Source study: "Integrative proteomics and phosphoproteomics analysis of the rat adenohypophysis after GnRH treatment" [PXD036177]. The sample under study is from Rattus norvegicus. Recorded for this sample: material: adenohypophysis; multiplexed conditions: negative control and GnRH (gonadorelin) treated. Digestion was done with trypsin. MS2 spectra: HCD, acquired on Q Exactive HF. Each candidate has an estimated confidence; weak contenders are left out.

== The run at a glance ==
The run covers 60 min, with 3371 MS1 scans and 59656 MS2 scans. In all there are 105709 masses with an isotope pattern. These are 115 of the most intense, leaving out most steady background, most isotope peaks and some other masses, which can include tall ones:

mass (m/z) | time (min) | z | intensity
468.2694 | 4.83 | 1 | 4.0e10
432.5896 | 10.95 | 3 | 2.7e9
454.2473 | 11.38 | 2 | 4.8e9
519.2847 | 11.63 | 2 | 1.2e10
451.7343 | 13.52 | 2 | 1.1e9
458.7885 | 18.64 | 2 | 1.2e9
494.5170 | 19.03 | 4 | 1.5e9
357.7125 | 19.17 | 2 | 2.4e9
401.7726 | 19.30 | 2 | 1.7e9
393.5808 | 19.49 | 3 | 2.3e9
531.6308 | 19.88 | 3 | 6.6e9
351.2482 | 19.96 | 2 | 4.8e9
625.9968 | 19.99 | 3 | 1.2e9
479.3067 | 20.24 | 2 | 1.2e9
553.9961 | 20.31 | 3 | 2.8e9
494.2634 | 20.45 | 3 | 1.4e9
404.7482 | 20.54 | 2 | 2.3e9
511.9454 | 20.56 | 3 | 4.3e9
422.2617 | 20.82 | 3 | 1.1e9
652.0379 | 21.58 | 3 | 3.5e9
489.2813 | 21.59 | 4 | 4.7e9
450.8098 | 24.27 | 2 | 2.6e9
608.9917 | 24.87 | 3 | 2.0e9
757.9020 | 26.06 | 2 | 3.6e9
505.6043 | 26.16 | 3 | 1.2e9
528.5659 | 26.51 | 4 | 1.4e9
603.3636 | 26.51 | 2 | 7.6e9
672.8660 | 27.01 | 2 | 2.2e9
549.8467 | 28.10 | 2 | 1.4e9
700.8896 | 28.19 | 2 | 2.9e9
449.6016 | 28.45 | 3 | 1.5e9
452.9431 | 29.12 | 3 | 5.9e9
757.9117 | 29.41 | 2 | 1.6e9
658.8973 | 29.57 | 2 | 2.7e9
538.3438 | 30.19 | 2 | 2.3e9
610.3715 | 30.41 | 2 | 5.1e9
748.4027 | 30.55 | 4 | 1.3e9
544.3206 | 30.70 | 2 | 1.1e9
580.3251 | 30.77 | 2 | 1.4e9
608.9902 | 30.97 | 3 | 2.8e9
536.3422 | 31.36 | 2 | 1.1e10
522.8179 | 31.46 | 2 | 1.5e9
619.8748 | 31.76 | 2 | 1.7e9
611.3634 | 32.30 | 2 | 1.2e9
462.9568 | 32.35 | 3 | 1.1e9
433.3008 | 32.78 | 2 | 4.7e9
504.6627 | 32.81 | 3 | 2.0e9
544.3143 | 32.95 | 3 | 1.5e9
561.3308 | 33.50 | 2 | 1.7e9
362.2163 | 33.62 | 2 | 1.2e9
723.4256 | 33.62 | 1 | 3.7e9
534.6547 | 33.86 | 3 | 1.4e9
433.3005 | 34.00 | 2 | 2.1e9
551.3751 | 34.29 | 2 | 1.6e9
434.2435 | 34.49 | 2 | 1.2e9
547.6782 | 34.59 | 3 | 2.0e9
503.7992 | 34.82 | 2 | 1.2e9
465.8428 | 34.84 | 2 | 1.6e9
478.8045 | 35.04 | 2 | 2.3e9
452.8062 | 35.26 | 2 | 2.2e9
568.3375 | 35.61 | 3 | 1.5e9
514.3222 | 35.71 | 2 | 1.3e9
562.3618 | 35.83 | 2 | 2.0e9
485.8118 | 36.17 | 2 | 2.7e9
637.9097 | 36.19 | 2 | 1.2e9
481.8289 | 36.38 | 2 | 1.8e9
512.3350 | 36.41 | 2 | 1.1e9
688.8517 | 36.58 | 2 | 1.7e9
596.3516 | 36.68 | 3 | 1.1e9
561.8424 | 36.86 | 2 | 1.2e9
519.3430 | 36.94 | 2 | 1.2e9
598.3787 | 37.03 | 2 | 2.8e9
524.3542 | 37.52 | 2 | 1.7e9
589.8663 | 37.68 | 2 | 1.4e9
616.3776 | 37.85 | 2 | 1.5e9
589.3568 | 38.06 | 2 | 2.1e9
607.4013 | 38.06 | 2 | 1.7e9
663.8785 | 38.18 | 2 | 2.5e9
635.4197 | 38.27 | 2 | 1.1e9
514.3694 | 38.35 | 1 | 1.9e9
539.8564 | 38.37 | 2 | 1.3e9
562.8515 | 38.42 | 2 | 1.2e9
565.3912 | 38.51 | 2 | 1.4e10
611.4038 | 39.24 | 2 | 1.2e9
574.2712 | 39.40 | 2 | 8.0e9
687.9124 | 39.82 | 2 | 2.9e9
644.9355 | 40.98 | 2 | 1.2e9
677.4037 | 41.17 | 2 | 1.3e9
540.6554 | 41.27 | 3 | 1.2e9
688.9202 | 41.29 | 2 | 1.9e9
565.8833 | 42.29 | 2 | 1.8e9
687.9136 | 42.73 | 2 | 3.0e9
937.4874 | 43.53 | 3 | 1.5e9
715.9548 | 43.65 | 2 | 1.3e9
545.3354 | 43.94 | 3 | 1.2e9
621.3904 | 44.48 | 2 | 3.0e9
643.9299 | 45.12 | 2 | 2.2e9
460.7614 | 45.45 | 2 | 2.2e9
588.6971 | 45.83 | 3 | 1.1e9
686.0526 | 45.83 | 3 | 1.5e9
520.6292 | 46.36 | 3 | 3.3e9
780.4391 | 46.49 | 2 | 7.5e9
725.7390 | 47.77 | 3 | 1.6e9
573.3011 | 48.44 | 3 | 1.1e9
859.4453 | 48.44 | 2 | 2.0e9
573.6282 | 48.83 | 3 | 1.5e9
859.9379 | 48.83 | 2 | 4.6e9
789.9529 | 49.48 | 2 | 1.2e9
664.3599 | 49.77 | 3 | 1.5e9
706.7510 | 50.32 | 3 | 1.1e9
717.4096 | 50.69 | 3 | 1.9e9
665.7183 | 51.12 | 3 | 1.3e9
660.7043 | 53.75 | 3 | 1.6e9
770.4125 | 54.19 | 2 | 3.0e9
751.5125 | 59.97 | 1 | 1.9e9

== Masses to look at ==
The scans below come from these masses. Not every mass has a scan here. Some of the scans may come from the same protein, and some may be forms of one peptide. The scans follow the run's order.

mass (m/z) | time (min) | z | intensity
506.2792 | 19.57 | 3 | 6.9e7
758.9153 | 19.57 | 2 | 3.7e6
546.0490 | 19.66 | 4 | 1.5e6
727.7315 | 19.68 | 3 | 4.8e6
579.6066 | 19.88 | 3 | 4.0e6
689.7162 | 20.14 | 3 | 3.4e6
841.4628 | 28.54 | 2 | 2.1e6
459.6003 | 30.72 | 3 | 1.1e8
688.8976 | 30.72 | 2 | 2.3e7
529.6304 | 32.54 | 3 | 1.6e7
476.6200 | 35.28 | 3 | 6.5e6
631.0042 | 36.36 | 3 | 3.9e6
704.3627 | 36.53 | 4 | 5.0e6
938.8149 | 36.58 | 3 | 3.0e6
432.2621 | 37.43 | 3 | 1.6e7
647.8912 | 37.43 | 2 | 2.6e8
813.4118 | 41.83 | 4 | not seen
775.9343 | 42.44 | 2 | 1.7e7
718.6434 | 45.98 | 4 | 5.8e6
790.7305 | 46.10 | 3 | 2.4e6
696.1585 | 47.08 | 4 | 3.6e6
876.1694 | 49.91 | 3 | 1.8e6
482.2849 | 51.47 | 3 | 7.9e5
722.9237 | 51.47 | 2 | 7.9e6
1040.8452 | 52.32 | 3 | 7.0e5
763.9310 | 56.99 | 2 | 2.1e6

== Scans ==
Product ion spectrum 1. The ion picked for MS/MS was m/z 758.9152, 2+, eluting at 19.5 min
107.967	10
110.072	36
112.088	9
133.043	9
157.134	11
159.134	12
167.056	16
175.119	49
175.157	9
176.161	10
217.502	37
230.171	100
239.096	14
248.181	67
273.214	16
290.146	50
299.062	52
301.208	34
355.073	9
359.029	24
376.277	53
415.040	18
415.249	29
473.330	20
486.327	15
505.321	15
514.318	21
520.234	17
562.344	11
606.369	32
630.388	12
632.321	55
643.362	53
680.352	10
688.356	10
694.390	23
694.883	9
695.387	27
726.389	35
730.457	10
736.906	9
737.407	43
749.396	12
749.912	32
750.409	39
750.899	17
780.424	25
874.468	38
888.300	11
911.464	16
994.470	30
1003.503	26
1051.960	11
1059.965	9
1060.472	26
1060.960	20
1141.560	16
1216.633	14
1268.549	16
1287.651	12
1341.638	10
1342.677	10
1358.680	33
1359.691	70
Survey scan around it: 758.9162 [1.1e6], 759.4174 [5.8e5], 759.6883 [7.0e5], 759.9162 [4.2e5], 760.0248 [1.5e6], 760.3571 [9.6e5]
Annotation: 376.277 is y1 +K(tmt) | 505.321 is y2 +E | 606.369 is y3 +T | 737.407 is y4 +M | 874.468 is y5 +H | 1003.503 is y6 +E | 1216.633 is y8 +NV | 301.208 is b1 +(tmt)-A | 415.249 is b2 +N | 514.318 is b3 +V | 643.362 is b4 +E | 780.424 is b5 +H | 911.464 is b6 +M | 1141.560 is b8 +TE | 273.214 is a1 | 486.327 is a3 | 749.912 is parent-H2O++ | 750.409 is parent-NH3++ | 110.072 is immonium H | 230.171 is whole tag
First choice: (tmt)-ANVEHMTEK(tmt) - 99%
Protein: ATP-dependent 6-phosphofructokinase, liver type (Pfkl, P30835)

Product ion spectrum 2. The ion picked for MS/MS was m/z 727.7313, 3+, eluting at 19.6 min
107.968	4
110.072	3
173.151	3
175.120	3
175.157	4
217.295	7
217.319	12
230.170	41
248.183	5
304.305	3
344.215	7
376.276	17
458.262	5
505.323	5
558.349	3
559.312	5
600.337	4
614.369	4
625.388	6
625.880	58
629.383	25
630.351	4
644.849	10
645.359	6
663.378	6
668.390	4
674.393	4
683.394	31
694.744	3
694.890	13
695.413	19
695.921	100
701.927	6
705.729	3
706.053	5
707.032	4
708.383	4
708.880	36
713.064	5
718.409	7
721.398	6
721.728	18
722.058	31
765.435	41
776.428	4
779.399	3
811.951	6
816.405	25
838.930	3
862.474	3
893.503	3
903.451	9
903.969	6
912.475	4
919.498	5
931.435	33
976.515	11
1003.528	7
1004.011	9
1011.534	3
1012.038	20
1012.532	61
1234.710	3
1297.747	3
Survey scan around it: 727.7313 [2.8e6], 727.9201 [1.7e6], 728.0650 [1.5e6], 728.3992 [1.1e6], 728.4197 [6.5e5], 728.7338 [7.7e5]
Annotation: 376.276 is y1 +K(tmt) | 505.323 is y2 +E | 668.390 is y3 +Y | 765.435 is y4 +P | 893.503 is y5 +Q | 625.880 is y6++ +K(tmt) | 683.394 is y7++ +D | 776.428 is y9++ +AD | 811.951 is y10++ +A | 862.474 is y11++ +T | 919.498 is y12++ +N | 344.215 is b1 +(tmt)-N | 458.262 is b2 +N | 559.312 is b3 +T | 630.351 is b4 +A | 816.405 is b6 +AD | 931.435 is b7 +D | 644.849 is b8++ +K(tmt) | 708.880 is b9++ +Q | 838.930 is b11++ +PY | 903.451 is b12++ +E | 674.393 is y7-H2O++ | 721.728 is parent-H2O+++ | 722.058 is parent-NH3+++ | 230.170 is whole tag
First choice: (tmt)-NNTAADDK(tmt)QPYEK(tmt) - 99%
Protein: High mobility group protein B1 (Hmgb1, P63159)

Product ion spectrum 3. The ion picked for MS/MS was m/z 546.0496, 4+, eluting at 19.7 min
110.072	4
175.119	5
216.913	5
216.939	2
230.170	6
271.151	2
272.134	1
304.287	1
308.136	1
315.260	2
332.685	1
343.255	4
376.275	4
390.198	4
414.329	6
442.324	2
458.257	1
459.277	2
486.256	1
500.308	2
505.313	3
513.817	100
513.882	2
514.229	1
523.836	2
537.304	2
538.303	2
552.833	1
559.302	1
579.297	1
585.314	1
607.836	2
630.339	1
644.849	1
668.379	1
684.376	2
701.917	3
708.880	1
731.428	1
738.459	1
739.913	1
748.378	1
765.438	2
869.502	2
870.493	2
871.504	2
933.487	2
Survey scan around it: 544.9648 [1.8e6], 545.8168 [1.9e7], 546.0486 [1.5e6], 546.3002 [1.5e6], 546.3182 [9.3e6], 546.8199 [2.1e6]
Same neutral mass as scan 2, in a different charge state and at about the same time. Recurring here: scan 2's b3, b4, b8++, b9++, y1, y2, y3 and y4.
Annotation: 376.275 is y1 +K(tmt) | 505.313 is y2 +E | 668.379 is y3 +Y | 765.438 is y4 +P | 458.257 is b2 +(tmt)-NN | 559.302 is b3 +T | 630.339 is b4 +A | 644.849 is b8++ | 708.880 is b9++ +Q | 230.170 is whole tag
First choice: (tmt)-NNTAADDK(tmt)QPYEK(tmt) - 90%
Protein: High mobility group protein B1 (Hmgb1, P63159)

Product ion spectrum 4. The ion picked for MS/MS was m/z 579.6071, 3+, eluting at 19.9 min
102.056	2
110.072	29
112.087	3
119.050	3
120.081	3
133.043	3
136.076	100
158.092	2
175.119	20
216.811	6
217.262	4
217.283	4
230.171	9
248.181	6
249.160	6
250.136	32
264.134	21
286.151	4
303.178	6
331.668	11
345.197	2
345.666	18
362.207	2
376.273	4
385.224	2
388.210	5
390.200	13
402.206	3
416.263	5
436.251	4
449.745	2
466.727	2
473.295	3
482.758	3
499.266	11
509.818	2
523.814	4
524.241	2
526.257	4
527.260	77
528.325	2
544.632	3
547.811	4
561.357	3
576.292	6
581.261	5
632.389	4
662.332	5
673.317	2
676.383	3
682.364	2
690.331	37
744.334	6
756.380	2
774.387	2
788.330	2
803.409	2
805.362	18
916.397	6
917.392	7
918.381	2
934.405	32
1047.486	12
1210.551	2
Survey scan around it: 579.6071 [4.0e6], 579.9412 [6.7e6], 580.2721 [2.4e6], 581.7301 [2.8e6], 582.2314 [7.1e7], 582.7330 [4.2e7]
Annotation: 175.119 is y1 +R | 303.178 is y2 +Q | 416.263 is y3 +L | 576.292 is y4 +C(cam) | 805.362 is y6 +DN | 934.405 is y7 +E | 1210.551 is y9 +YI | 390.200 is b1 +(tmt)-C(cam) | 527.260 is b2 +H | 264.134 is b2++ | 690.331 is b3 +Y | 345.666 is b3++ | 803.409 is b4 +I | 402.206 is b4++ | 466.727 is b5++ +E | 1047.486 is b6 +D | 524.241 is b6++ | 581.261 is b7++ +N | 158.092 is y1-NH3 | 286.151 is y2-NH3 | 673.317 is y5-NH3 | 788.330 is y6-NH3 | 916.397 is y7-H2O | 362.207 is a1 | 499.266 is a2 | 662.332 is a3 | 102.056 is immonium E | 110.072 is immonium H | 112.087 is immonium R-NH3 | 133.043 is immonium C(cam) | 136.076 is immonium Y | 230.171 is whole tag | 917.392 is y7-H2O M+1
First choice: (tmt)-C(cam)HYIEDNC(cam)LQR - 99%
Protein: ATP synthase subunit s, mitochondrial (Dmac2l, Q5XIM4)

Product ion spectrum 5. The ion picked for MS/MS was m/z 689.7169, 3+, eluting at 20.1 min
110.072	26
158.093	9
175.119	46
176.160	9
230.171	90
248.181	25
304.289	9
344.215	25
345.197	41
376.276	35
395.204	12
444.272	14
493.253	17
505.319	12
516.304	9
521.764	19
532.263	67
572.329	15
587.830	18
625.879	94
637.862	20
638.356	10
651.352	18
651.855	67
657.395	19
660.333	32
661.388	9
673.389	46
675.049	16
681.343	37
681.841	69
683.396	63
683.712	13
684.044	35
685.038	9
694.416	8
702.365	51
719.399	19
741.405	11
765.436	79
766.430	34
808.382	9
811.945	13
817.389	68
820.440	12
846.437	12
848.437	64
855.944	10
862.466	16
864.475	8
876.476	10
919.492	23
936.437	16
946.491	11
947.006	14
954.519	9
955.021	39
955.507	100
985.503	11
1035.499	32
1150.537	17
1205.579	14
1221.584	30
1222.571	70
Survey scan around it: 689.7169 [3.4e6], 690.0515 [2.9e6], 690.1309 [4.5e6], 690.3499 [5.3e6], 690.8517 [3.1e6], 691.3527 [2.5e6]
Compared with scan 3, this peptide measures about 114.04 Da lighter. The peaks in common include scan 3's y1, y2 and y4. Moved by the same mass, divided by the ion's charge: that scan's b2 to 344.215 (b1 here), b4 to 516.304 (b3 here), b8++ to 587.830 (b7++ here), b9++ to 651.855 (b8++ here).
Annotation: 376.276 is y1 +K(tmt) | 505.319 is y2 +E | 765.436 is y4 +PY | 625.879 is y6++ +K(tmt)Q | 683.396 is y7++ +D | 811.945 is y10++ +AAD | 862.466 is y11++ +T | 344.215 is b1 +(tmt)-N | 516.304 is b3 +TA | 702.365 is b5 +AD | 817.389 is b6 +D | 587.830 is b7++ +K(tmt) | 651.855 is b8++ +Q | 846.437 is b11++ +PYE | 651.352 is y3-NH3 | 876.476 is y5-NH3 | 683.712 is parent-H2O+++ | 684.044 is parent-NH3+++ | 230.171 is whole tag
First choice: (tmt)-NTAADDK(tmt)QPYEK(tmt) - 99%
Protein: High mobility group protein B1 (Hmgb1, P63159)

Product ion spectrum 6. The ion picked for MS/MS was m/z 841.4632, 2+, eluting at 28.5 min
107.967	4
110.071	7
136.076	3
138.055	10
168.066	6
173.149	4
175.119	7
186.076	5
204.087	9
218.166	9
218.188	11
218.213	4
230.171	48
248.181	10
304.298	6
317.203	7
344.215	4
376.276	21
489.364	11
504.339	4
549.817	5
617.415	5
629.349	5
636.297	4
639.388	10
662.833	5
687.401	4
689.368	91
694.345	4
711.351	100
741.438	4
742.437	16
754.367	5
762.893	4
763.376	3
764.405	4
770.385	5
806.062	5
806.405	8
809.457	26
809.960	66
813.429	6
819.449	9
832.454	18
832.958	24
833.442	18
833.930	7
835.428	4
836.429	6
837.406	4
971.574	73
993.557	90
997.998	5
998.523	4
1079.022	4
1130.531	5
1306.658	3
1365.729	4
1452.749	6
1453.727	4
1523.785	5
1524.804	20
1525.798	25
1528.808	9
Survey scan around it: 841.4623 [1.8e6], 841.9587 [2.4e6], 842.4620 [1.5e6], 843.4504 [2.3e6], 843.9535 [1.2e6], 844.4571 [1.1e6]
Annotation: no ion series assigned
First choice: none found

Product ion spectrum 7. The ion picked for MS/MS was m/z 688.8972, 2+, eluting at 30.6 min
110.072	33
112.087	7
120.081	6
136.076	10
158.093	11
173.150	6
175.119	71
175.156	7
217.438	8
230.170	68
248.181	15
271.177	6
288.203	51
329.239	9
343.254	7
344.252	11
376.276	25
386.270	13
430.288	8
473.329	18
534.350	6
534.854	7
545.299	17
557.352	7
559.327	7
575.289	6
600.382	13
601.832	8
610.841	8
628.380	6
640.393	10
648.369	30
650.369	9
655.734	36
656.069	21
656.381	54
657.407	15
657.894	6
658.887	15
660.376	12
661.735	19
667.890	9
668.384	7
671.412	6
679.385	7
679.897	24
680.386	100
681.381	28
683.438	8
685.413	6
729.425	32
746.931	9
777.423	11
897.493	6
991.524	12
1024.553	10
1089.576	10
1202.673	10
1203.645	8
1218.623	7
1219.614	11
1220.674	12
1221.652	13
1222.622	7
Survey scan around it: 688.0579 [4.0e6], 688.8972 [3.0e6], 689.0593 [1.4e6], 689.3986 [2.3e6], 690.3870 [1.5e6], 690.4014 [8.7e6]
Annotation: 175.119 is y1 +R | 288.203 is y2 +L | 600.382 is y5 +AIQ | 729.425 is y6 +E | 991.524 is y8 +FD | 386.270 is b1 +(tmt)-R | 648.369 is b3 +FD | 1089.576 is b7 | 545.299 is b7++ | 1202.673 is b8 +L | 601.832 is b8++ | 158.093 is y1-NH3 | 271.177 is y2-NH3 | 679.897 is parent-H2O++ | 680.386 is parent-NH3++ | 112.087 is immonium R-NH3 | 120.081 is immonium F | 230.170 is whole tag
First choice: (tmt)-RFDEAIQLR - 98%
Protein: ATP-dependent 6-phosphofructokinase, liver type (Pfkl, P30835)

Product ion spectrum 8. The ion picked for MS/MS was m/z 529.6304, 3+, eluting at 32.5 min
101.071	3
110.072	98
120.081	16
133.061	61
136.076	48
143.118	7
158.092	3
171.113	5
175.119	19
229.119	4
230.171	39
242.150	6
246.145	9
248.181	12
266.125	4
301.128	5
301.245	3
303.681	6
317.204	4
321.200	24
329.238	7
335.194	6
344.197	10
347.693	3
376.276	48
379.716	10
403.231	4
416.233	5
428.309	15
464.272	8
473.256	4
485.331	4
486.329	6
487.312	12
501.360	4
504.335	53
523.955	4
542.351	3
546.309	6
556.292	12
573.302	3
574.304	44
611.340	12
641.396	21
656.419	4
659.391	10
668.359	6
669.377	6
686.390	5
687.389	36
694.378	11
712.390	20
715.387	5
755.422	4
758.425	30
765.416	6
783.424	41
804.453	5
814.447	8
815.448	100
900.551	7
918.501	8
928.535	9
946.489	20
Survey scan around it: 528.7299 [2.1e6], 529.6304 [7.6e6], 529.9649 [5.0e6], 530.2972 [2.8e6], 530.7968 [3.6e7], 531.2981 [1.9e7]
Annotation: 376.276 is y1 +K(tmt) | 504.335 is y2 +Q | 641.396 is y3 +H | 321.200 is y3++ | 804.453 is y4 +Y | 317.204 is b1 +(tmt)-S | 464.272 is b2 +F | 611.340 is b3 +F | 712.390 is b4 +T | 783.424 is b5 +A | 946.489 is b6 +Y | 487.312 is y2-NH3 | 694.378 is b4-H2O | 765.416 is b5-H2O | 523.955 is parent-NH3+++ | 266.125 is internal-HQ | 301.128 is internal-YH | 101.071 is immonium Q | 110.072 is immonium H | 120.081 is immonium F | 136.076 is immonium Y | 230.171 is whole tag
First choice: (tmt)-SFFTAYHQK(tmt) - 99%
Protein: protein-ribulosamine 3-kinase (Fn3k, D3ZZU8)

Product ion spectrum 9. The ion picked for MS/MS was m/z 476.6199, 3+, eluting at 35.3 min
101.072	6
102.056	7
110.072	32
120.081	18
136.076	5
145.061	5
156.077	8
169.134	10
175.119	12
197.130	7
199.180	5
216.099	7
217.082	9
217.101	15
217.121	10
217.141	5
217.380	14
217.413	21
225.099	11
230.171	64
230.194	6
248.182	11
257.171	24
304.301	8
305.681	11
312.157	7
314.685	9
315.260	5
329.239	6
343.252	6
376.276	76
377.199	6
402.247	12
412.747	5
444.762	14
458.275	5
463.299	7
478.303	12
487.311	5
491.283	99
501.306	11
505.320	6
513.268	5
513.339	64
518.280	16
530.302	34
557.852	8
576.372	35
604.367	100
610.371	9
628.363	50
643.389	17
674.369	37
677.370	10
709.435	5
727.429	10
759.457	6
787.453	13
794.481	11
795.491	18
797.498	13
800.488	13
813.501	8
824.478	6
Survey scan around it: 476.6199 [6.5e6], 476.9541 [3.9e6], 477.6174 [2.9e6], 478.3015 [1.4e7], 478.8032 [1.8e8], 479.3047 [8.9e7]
Annotation: 376.276 is y1 +K(tmt) | 513.339 is y2 +H | 257.171 is y2++ | 628.363 is y3 +N(deam) | 314.685 is y3++ | 727.429 is y4 +V | 824.478 is y5 +P | 412.747 is y5++ | 491.283 is b2 +(tmt)-FN | 604.367 is b3 +I | 800.488 is b5 +PV | 518.280 is b7-NH3++ | 576.372 is a3 | 169.134 is internal-PV-CO | 197.130 is internal-PV | 312.157 is internal-PVN(deam) | 110.072 is immonium H | 120.081 is immonium F | 230.171 is whole tag
First choice: (tmt)-FNIPVN(deam)HK(tmt) - 99%
Protein: Complement factor I (Cfi, Q9WUW3)

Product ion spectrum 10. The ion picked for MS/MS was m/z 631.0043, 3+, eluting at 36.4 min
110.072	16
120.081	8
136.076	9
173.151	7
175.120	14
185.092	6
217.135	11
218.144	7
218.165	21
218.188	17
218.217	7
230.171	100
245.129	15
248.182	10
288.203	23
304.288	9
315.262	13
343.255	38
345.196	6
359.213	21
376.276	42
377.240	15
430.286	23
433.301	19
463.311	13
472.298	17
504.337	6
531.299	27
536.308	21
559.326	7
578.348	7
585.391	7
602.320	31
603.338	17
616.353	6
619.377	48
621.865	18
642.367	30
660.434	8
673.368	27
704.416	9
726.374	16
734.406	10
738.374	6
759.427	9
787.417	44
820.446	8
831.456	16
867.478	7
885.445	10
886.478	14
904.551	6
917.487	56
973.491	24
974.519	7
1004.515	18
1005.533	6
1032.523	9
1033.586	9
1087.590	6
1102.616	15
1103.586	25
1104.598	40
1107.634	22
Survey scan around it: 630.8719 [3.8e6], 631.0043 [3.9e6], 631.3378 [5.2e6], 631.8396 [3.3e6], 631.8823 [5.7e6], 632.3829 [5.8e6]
Annotation: 175.120 is y1 +R | 602.320 is y6 | 820.446 is y8 +FA | 917.487 is y9 +P | 1004.515 is y10 +S | 1103.586 is y11 +V | 359.213 is b1 +(tmt)-E | 472.298 is b2 +I | 559.326 is b3 +S | 616.353 is b4 +G | 673.368 is b5 +G | 787.417 is b6 +N | 886.478 is b7 +V | 120.081 is immonium F | 230.171 is whole tag | 1104.598 is y11 M+1
First choice: (tmt)-EISGGNVSPFAPGVSSR picked at isotope +1 - 99%
Protein: HEAT repeat containing 5B (Heatr5b, A0ABK0LGW6)

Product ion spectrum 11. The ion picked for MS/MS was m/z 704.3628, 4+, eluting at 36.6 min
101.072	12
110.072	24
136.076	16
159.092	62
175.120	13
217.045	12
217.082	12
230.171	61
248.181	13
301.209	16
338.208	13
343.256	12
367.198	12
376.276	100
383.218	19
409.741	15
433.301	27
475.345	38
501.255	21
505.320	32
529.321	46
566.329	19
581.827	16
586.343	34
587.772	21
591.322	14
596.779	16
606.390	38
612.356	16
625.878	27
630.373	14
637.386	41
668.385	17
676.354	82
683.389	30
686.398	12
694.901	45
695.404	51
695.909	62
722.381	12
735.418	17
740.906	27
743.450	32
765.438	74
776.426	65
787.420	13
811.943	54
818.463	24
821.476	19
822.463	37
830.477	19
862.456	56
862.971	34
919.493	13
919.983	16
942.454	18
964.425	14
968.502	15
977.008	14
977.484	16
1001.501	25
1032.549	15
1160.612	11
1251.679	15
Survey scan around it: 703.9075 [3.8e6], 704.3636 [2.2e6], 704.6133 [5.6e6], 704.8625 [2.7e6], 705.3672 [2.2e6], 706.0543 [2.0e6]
Against scan 2, the neutral mass is about 633.25 Da heavier. The peaks in common include that scan's y2, y3, y4, y6++, y7++, y9++, y10++ and y11++.
Annotation: 376.276 is y1 +K(tmt) | 505.320 is y2 +E | 668.385 is y3 +Y | 765.438 is y4 +P | 383.218 is y4++ | 625.878 is y6++ +K(tmt)Q | 683.389 is y7++ +D | 740.906 is y8++ +D | 776.426 is y9++ +A | 811.943 is y10++ +A | 862.456 is y11++ +T | 919.983 is y12++ +N(deam) | 977.008 is y13++ +N | 343.256 is b1 +(tmt)-L | 529.321 is b3 +GE | 676.354 is b4 +M(ox) | 968.502 is y13-NH3++ | 612.356 is b4-CH4SO | 217.082 is internal-N(deam)T | 101.072 is immonium Q | 136.076 is immonium Y | 159.092 is immonium W | 230.171 is whole tag
First choice: (tmt)-LGEM(ox)WNN(deam)TAADDK(tmt)QPYEK(tmt) - 55% / (tmt)-LGEM(ox)WN(deam)NTAADDK(tmt)QPYEK(tmt) - 40%
The peaks do not settle the modification site.
Protein: High mobility group protein B1 (Hmgb1, P63159)

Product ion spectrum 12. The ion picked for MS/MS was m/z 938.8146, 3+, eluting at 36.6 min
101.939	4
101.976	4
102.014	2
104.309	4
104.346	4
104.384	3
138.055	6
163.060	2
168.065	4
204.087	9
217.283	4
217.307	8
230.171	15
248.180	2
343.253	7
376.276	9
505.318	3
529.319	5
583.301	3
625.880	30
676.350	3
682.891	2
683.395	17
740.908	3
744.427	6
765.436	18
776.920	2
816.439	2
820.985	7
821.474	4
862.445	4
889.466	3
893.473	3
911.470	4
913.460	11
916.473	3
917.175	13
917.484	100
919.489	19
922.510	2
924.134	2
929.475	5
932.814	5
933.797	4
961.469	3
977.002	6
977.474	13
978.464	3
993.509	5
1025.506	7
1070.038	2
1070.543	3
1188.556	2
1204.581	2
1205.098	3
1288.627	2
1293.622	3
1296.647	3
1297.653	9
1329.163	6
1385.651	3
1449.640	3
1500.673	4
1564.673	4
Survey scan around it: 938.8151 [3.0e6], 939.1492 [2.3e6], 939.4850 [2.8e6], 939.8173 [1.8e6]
Relative to scan 2, the neutral mass is about 633.25 Da heavier. Recurring here: scan 2's y1, y2, y4, y6++, y7++ and y12++. Shifted by that mass, divided by the ion's charge: that scan's b1 to 977.474 (b6 here), b6 to 1449.640 (b11 here), b7 to 1564.673 (b12 here), b8++ to 961.469 (b13++ here), b9++ to 1025.506 (b14++ here).
Annotation: 376.276 is y1 +K(tmt) | 505.318 is y2 +E | 765.436 is y4 +PY | 625.880 is y6++ +K(tmt)Q | 683.395 is y7++ +D | 740.908 is y8++ +D | 919.489 is y12++ | 977.002 is y13++ +N(deam) | 1070.038 is y14++ +W | 343.253 is b1 +(tmt)-L | 529.319 is b3 +GE | 676.350 is b4 +M(ox) | 862.445 is b5 +W | 977.474 is b6 +N(deam) | 1449.640 is b11 | 1564.673 is b12 +D | 961.469 is b13++ +K(tmt) | 1025.506 is b14++ +Q | 913.460 is b6-CH4SO | 1385.651 is b11-CH4SO | 1500.673 is b12-CH4SO | 917.484 is parent-CH4SO+++ | 932.814 is parent-H2O+++ | 230.171 is whole tag | 1070.543 is y14++ M+1
First choice: (tmt)-LGEM(ox)WN(deam)NTAADDK(tmt)QPYEK(tmt) - 95%
Protein: High mobility group protein B1 (Hmgb1, P63159)

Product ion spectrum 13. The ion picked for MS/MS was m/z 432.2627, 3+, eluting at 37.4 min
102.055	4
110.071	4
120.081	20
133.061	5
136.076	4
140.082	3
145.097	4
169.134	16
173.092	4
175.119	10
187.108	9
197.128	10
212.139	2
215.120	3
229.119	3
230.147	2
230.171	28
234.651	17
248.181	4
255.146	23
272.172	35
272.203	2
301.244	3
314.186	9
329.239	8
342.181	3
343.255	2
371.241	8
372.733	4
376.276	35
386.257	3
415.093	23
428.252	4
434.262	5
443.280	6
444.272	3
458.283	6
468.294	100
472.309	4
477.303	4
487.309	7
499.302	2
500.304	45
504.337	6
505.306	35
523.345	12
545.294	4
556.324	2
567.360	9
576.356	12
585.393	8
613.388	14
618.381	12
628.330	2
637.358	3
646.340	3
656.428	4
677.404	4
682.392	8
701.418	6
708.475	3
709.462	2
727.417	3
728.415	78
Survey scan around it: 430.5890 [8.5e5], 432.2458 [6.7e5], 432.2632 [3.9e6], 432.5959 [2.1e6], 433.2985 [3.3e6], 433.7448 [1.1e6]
Annotation: 175.119 is y1 +R | 272.172 is y2 +P | 371.241 is y3 +V | 468.294 is y4 +P | 234.651 is y4++ | 567.360 is y5 +V | 682.392 is y6 +D | 329.239 is b1 +(tmt)-V | 386.257 is b2 +G | 443.280 is b3 +G | 500.304 is b4 +G | 613.388 is b5 +I | 728.415 is b6 +D | 255.146 is y2-NH3 | 301.244 is a1 | 472.309 is a4 | 585.393 is a5 | 169.134 is internal-VP-CO | 197.128 is internal-VP | 229.119 is internal-ID | 230.171 is whole tag
First choice: (tmt)-VGGGIDVPVPR - 99%
Protein: Far upstream element-binding protein 2 (Khsrp, Q99PF5)

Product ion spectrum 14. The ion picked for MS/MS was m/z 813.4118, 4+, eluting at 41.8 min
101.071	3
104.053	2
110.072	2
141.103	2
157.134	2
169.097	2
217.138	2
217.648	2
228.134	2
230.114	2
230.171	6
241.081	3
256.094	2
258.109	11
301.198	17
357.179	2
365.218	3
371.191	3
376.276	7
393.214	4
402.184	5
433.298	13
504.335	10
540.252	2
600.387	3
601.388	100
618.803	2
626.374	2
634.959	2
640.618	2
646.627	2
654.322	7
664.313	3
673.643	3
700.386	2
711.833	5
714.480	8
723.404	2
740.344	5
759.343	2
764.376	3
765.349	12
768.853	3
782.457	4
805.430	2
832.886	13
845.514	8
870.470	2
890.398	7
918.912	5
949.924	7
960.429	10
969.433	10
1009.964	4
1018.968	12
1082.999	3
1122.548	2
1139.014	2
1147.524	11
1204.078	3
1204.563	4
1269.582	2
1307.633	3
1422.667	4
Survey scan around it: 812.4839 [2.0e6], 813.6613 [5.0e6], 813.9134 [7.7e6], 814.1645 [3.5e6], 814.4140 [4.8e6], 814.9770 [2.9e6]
Annotation: 376.276 is y1 +K(tmt) | 433.298 is y2 +G | 504.335 is y3 +A | 601.388 is y4 +P | 301.198 is y4++ | 714.480 is y5 +I | 845.514 is y6 +M | 723.404 is b6 | 870.470 is b7 +F | 1122.548 is b9 +HD | 618.803 is b10++ +N | 1307.633 is b11 +A | 654.322 is b11++ | 1422.667 is b12 +N(deam) | 711.833 is b12++ | 740.344 is b13++ +G | 768.853 is b14++ +G | 832.886 is b15++ +Q | 960.429 is b18-NH3++ | 1009.964 is b19-NH3++ | 141.103 is internal-PA-CO | 169.097 is internal-PA | 228.134 is internal-VQ | 230.114 is internal-QE-CO | 258.109 is internal-QE | 357.179 is internal-VQE | 371.191 is internal-QEI | 101.071 is immonium Q | 104.053 is immonium M | 110.072 is immonium H | 230.171 is whole tag
First choice: (tmt)-GGPPGQFHDNAN(deam)GGQNGTVQEIMIPAGK(tmt) - 99%
Protein: Far upstream element-binding protein 2 (Khsrp, Q99PF5)

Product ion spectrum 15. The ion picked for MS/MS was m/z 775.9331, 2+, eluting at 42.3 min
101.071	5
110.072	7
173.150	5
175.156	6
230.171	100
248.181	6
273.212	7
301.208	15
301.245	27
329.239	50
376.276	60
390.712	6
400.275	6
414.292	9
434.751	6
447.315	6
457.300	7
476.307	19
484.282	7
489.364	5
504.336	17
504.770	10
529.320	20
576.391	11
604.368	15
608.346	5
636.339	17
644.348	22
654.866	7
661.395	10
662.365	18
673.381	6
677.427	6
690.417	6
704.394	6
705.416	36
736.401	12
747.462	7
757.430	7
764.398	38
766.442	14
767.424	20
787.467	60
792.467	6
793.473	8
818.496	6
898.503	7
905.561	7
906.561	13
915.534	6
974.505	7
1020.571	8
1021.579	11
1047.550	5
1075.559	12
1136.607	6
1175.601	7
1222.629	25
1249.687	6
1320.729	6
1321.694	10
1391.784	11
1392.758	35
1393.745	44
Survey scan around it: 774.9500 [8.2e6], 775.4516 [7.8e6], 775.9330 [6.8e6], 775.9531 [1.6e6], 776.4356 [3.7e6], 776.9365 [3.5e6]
Annotation: 376.276 is y1 +K(tmt) | 504.336 is y2 +Q | 690.417 is y3 +W | 787.467 is y4 +P | 915.534 is y5 +Q | 1075.559 is y6 +C(cam) | 1222.629 is y7 +F | 329.239 is b1 +(tmt)-V | 476.307 is b2 +F | 636.339 is b3 +C(cam) | 764.398 is b4 +Q | 1175.601 is b7 +PWQ | 898.503 is y5-NH3 | 301.245 is a1 | 608.346 is a3 | 736.401 is a4 | 767.424 is parent-NH3++ | 101.071 is immonium Q | 230.171 is whole tag
First choice: (tmt)-VFC(cam)QPWQK(tmt) - 99%
Protein: Complement factor I (Cfi, Q9WUW3)
Likely co-fragmented peptide: (tmt)-ALDDISESIK(tmt) [z=2] - 414.292 is b2 | 489.364 is y2 | 529.320 is b3 | 576.391 is y3 | 644.348 is b4 | 757.430 is b5 | 792.467 is y5

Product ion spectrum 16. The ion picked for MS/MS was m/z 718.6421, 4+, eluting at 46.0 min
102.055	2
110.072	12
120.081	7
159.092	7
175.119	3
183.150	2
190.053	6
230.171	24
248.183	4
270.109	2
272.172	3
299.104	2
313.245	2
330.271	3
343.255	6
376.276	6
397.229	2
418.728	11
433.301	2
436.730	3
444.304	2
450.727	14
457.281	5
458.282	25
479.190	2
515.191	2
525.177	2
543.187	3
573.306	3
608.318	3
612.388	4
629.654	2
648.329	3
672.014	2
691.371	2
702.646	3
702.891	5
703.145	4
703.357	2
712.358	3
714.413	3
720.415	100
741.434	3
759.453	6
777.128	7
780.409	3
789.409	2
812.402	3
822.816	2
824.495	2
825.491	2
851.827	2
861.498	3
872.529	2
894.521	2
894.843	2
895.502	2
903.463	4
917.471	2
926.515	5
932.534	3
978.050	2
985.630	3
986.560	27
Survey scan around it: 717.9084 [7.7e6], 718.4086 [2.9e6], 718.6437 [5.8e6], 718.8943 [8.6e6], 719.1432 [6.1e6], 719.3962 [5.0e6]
Annotation: 175.119 is y1 +R | 272.172 is y2 +P | 612.388 is y5 +NII | 759.453 is y6 +F | 872.529 is y7 +I | 985.630 is y8 +L | 894.521 is y13++ | 986.560 is y15++ +PS | 777.128 is y16+++ +K(tmt) | 822.816 is y17+++ +H | 851.827 is y18+++ +S | 894.843 is y19+++ +E | 190.053 is b1 +(ac)-M(ox) | 543.187 is b4 +ESH | 450.727 is b5++ +K(tmt) | 629.654 is b12+++ | 978.050 is y15-NH3++ | 479.190 is b4-CH4SO | 525.177 is b4-H2O | 515.191 is a4 | 702.646 is parent-CH4SO++++ | 102.055 is immonium E | 110.072 is immonium H | 120.081 is immonium F | 230.171 is whole tag | 702.891 is parent-CH4SO++++ M+1 | 703.145 is parent-CH4SO++++ M+2
First choice: (ac)-M(ox)ESHK(tmt)PSTNK(tmt)DDLIFNIIPR - 99%
Protein: Transmembrane protein 126A (Tmem126a, Q5HZA9)

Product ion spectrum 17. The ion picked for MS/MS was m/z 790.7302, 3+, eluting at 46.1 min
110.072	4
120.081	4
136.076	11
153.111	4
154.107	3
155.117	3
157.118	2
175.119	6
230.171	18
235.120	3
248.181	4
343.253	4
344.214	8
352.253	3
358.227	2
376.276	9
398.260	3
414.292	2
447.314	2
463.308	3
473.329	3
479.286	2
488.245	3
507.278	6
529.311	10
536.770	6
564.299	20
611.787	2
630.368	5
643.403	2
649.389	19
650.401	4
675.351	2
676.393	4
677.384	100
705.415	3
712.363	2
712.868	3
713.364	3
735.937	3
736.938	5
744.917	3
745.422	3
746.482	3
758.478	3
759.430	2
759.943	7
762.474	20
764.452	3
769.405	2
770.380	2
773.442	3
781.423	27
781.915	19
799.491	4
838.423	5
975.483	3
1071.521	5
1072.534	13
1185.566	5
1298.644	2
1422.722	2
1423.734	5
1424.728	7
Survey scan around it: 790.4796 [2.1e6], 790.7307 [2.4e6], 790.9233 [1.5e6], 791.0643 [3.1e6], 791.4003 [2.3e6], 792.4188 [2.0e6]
Annotation: 175.119 is y1 +R | 675.351 is y5 | 838.423 is y6 +Y | 975.483 is y7 +H | 488.245 is y7++ | 1072.534 is y8 +P | 536.770 is y8++ | 343.253 is b1 +(tmt)-I | 414.292 is b2 +A | 630.368 is b4 +SE | 1071.521 is b7 +YYD | 1185.566 is b8 +N | 1298.644 is b9 +L | 473.329 is a3 | 110.072 is immonium H | 136.076 is immonium Y | 230.171 is whole tag
First choice: (tmt)-IASEYYDNLPHYNSWIR - 99%
Protein: Sphingolipid delta(4)-desaturase DES1 (Degs1, Q5XIF5)

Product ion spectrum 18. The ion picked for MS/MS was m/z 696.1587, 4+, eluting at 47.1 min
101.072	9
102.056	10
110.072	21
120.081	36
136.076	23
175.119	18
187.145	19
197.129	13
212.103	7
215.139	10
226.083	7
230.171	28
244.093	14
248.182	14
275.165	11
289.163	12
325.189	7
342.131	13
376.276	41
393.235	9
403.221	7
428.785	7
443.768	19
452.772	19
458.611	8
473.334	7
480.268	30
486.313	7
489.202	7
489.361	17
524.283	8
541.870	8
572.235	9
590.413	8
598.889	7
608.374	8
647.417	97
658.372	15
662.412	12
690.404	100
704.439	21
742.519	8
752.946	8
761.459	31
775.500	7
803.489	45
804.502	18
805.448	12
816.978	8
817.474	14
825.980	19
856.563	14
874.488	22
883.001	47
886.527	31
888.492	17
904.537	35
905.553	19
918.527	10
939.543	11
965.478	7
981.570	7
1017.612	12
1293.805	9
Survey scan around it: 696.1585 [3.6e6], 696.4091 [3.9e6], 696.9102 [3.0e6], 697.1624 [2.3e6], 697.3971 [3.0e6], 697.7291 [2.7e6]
Annotation: 175.119 is y1 +R | 742.519 is y4 +PIK(tmt) | 856.563 is y5 +N | 428.785 is y5++ | 541.870 is y7++ +LI | 598.889 is y8++ +N | 647.417 is y9++ +P | 704.439 is y10++ +N | 761.459 is y11++ +N | 825.980 is y12++ +E | 883.001 is y13++ +N | 939.543 is y14++ +I | 393.235 is b1 +(tmt)-Y | 480.268 is b2 +S | 690.404 is b4 +PL | 803.489 is b5 +I | 904.537 is b6 +T | 1017.612 is b7 +I | 752.946 is y11-NH3++ | 816.978 is y12-H2O++ | 817.474 is y12-NH3++ | 874.488 is y13-NH3++ | 886.527 is b6-H2O | 662.412 is a4 | 187.145 is internal-IT-CO | 197.129 is internal-IT-H2O | 212.103 is internal-NP | 215.139 is internal-IT | 226.083 is internal-NE-H2O | 244.093 is internal-NE | 325.189 is internal-PNL | 102.056 is immonium E | 136.076 is immonium Y | 230.171 is whole tag
First choice: (tmt)-YSPLITINENNPNLINPIK(tmt)R - 99%
Protein: NADH-ubiquinone oxidoreductase chain 5 (Mt-nd5, P11661)

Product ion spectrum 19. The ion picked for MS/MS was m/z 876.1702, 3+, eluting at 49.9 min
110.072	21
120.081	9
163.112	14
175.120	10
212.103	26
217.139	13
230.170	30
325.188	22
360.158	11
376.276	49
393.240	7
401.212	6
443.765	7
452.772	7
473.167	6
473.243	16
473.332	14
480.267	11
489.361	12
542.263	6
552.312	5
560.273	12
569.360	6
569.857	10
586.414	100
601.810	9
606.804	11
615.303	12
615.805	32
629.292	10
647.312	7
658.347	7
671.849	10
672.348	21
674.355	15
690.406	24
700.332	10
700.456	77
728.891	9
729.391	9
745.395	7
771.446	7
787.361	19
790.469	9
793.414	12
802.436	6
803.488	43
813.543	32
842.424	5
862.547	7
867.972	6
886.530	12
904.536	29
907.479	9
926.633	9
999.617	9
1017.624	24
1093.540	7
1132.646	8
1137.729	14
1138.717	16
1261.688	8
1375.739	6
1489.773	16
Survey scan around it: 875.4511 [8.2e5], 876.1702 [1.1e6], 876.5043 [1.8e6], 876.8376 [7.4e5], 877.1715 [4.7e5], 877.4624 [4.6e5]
Relative to scan 18, the neutral mass is about 155.12 Da lighter. The peaks in common include scan 18's b1, b2, b4, b5, b6 and b7.
Annotation: 376.276 is y1 +K(tmt) | 489.361 is y2 +I | 586.414 is y3 +P | 700.456 is y4 +N | 813.543 is y5 +I | 926.633 is y6 +L | 1137.729 is y8 +PN | 569.360 is y8++ | 393.240 is b1 +(tmt)-Y | 480.267 is b2 +S | 690.406 is b4 +PL | 803.488 is b5 +I | 904.536 is b6 +T | 1017.624 is b7 +I | 1132.646 is b8 +N(deam) | 1261.688 is b9 +E | 1375.739 is b10 +N | 1489.773 is b11 +N | 886.530 is b6-H2O | 999.617 is b7-H2O | 212.103 is internal-NP | 325.188 is internal-PNL | 473.167 is internal-N(deam)ENN | 552.312 is internal-PNLIN | 230.170 is whole tag
First choice: (tmt)-YSPLITIN(deam)ENNPNLINPIK(tmt) - 98%
Protein: NADH-ubiquinone oxidoreductase chain 5 (Mt-nd5, P11661)

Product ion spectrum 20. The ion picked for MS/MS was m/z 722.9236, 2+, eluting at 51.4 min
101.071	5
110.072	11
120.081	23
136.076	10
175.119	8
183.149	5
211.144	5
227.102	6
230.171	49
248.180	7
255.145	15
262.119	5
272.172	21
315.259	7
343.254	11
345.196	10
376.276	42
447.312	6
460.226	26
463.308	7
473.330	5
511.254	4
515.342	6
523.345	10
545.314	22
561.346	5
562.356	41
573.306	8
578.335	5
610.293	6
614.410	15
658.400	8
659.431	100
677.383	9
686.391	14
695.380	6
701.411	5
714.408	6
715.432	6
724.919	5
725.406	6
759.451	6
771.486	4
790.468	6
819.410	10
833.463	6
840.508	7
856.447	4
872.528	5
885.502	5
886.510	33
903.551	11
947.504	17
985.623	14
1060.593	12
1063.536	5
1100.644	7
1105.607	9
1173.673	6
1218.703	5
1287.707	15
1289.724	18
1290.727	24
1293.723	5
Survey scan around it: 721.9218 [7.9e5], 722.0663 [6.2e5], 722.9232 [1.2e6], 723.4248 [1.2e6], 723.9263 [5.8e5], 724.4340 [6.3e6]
Compared with scan 16, this peptide measures about 1426.71 Da lighter. Shared peaks include scan 16's y1, y2, y6, y7 and y8.
Annotation: 175.119 is y1 +R | 272.172 is y2 +P | 759.451 is y6 | 872.528 is y7 +I | 985.623 is y8 +L | 1100.644 is y9 +D | 345.196 is b1 +(tmt)-D | 460.226 is b2 +D | 573.306 is b3 +L | 686.391 is b4 +I | 833.463 is b5 +F | 947.504 is b6 +N | 1060.593 is b7 +I | 1173.673 is b8 +I | 255.145 is y2-NH3 | 545.314 is a3 | 658.400 is a4 | 714.408 is parent-NH3++ | 120.081 is immonium F | 230.171 is whole tag
First choice: (tmt)-DDLIFNIIPR - 99%
Protein: Transmembrane protein 126A (Tmem126a, Q5HZA9)

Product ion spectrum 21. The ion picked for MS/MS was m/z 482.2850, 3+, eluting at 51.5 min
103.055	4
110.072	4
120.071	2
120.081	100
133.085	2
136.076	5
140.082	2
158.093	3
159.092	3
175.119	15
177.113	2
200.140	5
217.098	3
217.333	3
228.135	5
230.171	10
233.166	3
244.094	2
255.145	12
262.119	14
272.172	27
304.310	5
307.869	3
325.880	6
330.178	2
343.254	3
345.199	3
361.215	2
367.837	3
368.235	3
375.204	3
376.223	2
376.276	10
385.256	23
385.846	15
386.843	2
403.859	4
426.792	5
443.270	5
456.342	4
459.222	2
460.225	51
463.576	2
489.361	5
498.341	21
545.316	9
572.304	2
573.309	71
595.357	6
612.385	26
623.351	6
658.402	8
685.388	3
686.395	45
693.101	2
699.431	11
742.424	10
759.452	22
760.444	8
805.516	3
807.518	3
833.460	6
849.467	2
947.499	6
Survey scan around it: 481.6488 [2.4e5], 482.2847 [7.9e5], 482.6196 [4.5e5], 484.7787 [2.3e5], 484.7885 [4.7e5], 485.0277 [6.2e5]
The same neutral mass as scan 20, at another charge and at about the same time. Shared peaks include scan 20's b2, b3, b4, b5, b6, y1, y2 and y6.
Annotation: 175.119 is y1 +R | 272.172 is y2 +P | 385.256 is y3 +I | 498.341 is y4 +I | 612.385 is y5 +N | 759.452 is y6 +F | 345.199 is b1 +(tmt)-D | 460.225 is b2 +D | 573.309 is b3 +L | 686.395 is b4 +I | 833.460 is b5 +F | 947.499 is b6 +N | 158.093 is y1-NH3 | 255.145 is y2-NH3 | 595.357 is y5-NH3 | 742.424 is y6-NH3 | 545.316 is a3 | 658.402 is a4 | 200.140 is internal-NI-CO | 228.135 is internal-NI | 262.119 is internal-FN | 375.204 is internal-IFN | 120.081 is immonium F | 230.171 is whole tag
First choice: (tmt)-DDLIFNIIPR - 99%
Protein: Transmembrane protein 126A (Tmem126a, Q5HZA9)

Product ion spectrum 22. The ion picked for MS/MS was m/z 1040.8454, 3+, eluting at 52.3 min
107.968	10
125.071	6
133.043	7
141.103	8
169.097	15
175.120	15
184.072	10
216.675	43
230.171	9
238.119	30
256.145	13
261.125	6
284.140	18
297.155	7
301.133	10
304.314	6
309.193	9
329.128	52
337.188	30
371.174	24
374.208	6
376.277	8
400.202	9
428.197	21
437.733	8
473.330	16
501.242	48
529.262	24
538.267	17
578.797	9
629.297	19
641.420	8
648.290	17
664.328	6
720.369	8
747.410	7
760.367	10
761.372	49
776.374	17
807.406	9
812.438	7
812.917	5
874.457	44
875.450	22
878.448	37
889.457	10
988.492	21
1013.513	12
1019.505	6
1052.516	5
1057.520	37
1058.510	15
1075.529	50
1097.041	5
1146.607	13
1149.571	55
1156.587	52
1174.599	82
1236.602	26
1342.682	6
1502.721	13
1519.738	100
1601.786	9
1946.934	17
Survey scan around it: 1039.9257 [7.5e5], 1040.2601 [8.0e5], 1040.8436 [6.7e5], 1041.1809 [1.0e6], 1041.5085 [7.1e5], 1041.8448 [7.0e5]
Annotation: 175.120 is y1 +R | 501.242 is y4 +PND | 629.297 is y5 +Q | 776.374 is y6 +F | 889.457 is y7 +L | 1052.516 is y8 +Y | 1149.571 is y9 +P | 1236.602 is y10 +S | 1519.738 is y12 +PW | 760.367 is y12++ | 1946.934 is y16 | 648.290 is b3 +(tmt)-EC(cam)E | 761.372 is b4 +L | 874.457 is b5 +I | 988.492 is b6 +N | 1075.529 is b7 +S | 1174.599 is b8 +V | 1342.682 is b10 +PA | 1502.721 is b11 +C(cam) | 1601.786 is b12 +V | 1057.520 is b7-H2O | 1058.510 is b7-NH3 | 1156.587 is b8-H2O | 1146.607 is a8 | 141.103 is internal-PA-CO | 169.097 is internal-PA | 256.145 is internal-PW-CO | 261.125 is internal-PY | 284.140 is internal-PW | 329.128 is internal-PAC(cam) | 371.174 is internal-PWS | 374.208 is internal-PYL | 428.197 is internal-VPAC(cam) | 133.043 is immonium C(cam) | 230.171 is whole tag
First choice: (tmt)-EC(cam)ELINSVPAC(cam)VPWSPYLFQPNDR - 99%
Protein: Complement factor I (Cfi, Q9WUW3)

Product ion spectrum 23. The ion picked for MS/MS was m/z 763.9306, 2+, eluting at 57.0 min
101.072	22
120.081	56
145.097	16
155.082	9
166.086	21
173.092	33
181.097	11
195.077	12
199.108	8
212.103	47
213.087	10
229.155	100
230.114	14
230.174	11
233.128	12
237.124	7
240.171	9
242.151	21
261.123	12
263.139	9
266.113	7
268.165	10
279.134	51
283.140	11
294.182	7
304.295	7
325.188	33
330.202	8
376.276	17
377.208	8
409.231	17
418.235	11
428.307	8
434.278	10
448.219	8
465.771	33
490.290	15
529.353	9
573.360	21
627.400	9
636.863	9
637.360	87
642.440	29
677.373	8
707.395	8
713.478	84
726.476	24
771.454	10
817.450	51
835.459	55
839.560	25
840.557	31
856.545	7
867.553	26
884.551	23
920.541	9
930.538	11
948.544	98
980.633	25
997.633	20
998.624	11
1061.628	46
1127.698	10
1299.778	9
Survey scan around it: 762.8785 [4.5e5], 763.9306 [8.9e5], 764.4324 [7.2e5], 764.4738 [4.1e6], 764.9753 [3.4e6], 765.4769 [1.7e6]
Annotation: 166.086 is y1 +F | 237.124 is y2 +A | 377.208 is b1 +(tmt)-M(ox) | 490.290 is b2 +L | 637.360 is b3 +F | 835.459 is b5 +PT | 948.544 is b6 +L | 1061.628 is b7 +L | 448.219 is y4-H2O | 573.360 is b3-CH4SO | 817.450 is b5-H2O | 884.551 is b6-CH4SO | 930.538 is b6-H2O | 997.633 is b7-CH4SO | 101.072 is immonium Q | 120.081 is immonium F
First choice: (tmt)-M(ox)LFPTLLQTAF - 99%
Protein: Transmembrane protein 126A (Tmem126a, Q5HZA9)

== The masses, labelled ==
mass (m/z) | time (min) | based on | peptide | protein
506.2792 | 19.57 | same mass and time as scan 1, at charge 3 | (tmt)-ANVEHMTEK(tmt) | Pfkl
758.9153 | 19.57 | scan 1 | (tmt)-ANVEHMTEK(tmt) | Pfkl
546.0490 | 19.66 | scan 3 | (tmt)-NNTAADDK(tmt)QPYEK(tmt) | Hmgb1
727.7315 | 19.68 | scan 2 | (tmt)-NNTAADDK(tmt)QPYEK(tmt) | Hmgb1
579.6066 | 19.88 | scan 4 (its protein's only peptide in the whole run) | (tmt)-C(cam)HYIEDNC(cam)LQR | Dmac2l (rests on one peptide)
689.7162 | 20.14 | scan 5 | (tmt)-NTAADDK(tmt)QPYEK(tmt) | Hmgb1
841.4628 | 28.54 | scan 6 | no label | -
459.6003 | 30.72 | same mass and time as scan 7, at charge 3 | (tmt)-RFDEAIQLR | Pfkl
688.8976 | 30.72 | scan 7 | (tmt)-RFDEAIQLR | Pfkl
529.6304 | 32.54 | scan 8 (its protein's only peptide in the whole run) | (tmt)-SFFTAYHQK(tmt) | Fn3k (rests on one peptide)
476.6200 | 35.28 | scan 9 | (tmt)-FNIPVN(deam)HK(tmt) | Cfi
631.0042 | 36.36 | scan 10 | (tmt)-EISGGNVSPFAPGVSSR picked at isotope +1 | Heatr5b
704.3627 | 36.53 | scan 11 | (tmt)-LGEM(ox)WNN(deam)TAADDK(tmt)QPYEK(tmt) (site uncertain) | Hmgb1
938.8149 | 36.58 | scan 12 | (tmt)-LGEM(ox)WN(deam)NTAADDK(tmt)QPYEK(tmt) | Hmgb1
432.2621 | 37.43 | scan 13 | (tmt)-VGGGIDVPVPR | Khsrp
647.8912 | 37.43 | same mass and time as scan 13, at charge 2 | (tmt)-VGGGIDVPVPR | Khsrp
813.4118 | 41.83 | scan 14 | (tmt)-GGPPGQFHDNAN(deam)GGQNGTVQEIMIPAGK(tmt) | Khsrp
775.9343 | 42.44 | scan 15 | (tmt)-VFC(cam)QPWQK(tmt) | Cfi
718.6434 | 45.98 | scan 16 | (ac)-M(ox)ESHK(tmt)PSTNK(tmt)DDLIFNIIPR | Tmem126a
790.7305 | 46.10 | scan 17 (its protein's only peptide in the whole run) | (tmt)-IASEYYDNLPHYNSWIR | Degs1 (rests on one peptide)
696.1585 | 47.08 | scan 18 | (tmt)-YSPLITINENNPNLINPIK(tmt)R | Mt-nd5
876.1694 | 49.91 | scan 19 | (tmt)-YSPLITIN(deam)ENNPNLINPIK(tmt) | Mt-nd5
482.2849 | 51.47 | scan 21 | (tmt)-DDLIFNIIPR | Tmem126a
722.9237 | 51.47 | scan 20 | (tmt)-DDLIFNIIPR | Tmem126a
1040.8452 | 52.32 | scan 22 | (tmt)-EC(cam)ELINSVPAC(cam)VPWSPYLFQPNDR | Cfi
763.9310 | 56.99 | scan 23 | (tmt)-M(ox)LFPTLLQTAF | Tmem126a

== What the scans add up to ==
- Scans 1 and 7: 2 peptides of ATP-dependent 6-phosphofructokinase, liver type (Pfkl, P30835). These scans cover residues 366-374 and 606-614 of its 780 residues.
- Scans 2, 3, 5, 11 and 12: 3 peptides of High mobility group protein B1 (Hmgb1, P63159). These scans cover residues 129-146 of its 215 residues.
- Scans 9, 15 and 22: 3 peptides of Complement factor I (Cfi, Q9WUW3). These scans cover residues 49-56, 173-180 and 464-487 of its 604 residues.
- Scans 13 and 14: 2 peptides of Far upstream element-binding protein 2 (Khsrp, Q99PF5). These scans cover residues 218-245 and 322-332 of its 721 residues.
- Scans 16, 20, 21 and 23: 3 peptides of Transmembrane protein 126A (Tmem126a, Q5HZA9). These scans cover residues 1-20 and 160-170 of its 196 residues.
- Scans 18 and 19: 2 peptides of NADH-ubiquinone oxidoreductase chain 5 (Mt-nd5, P11661). These scans cover residues 436-455 of its 609 residues.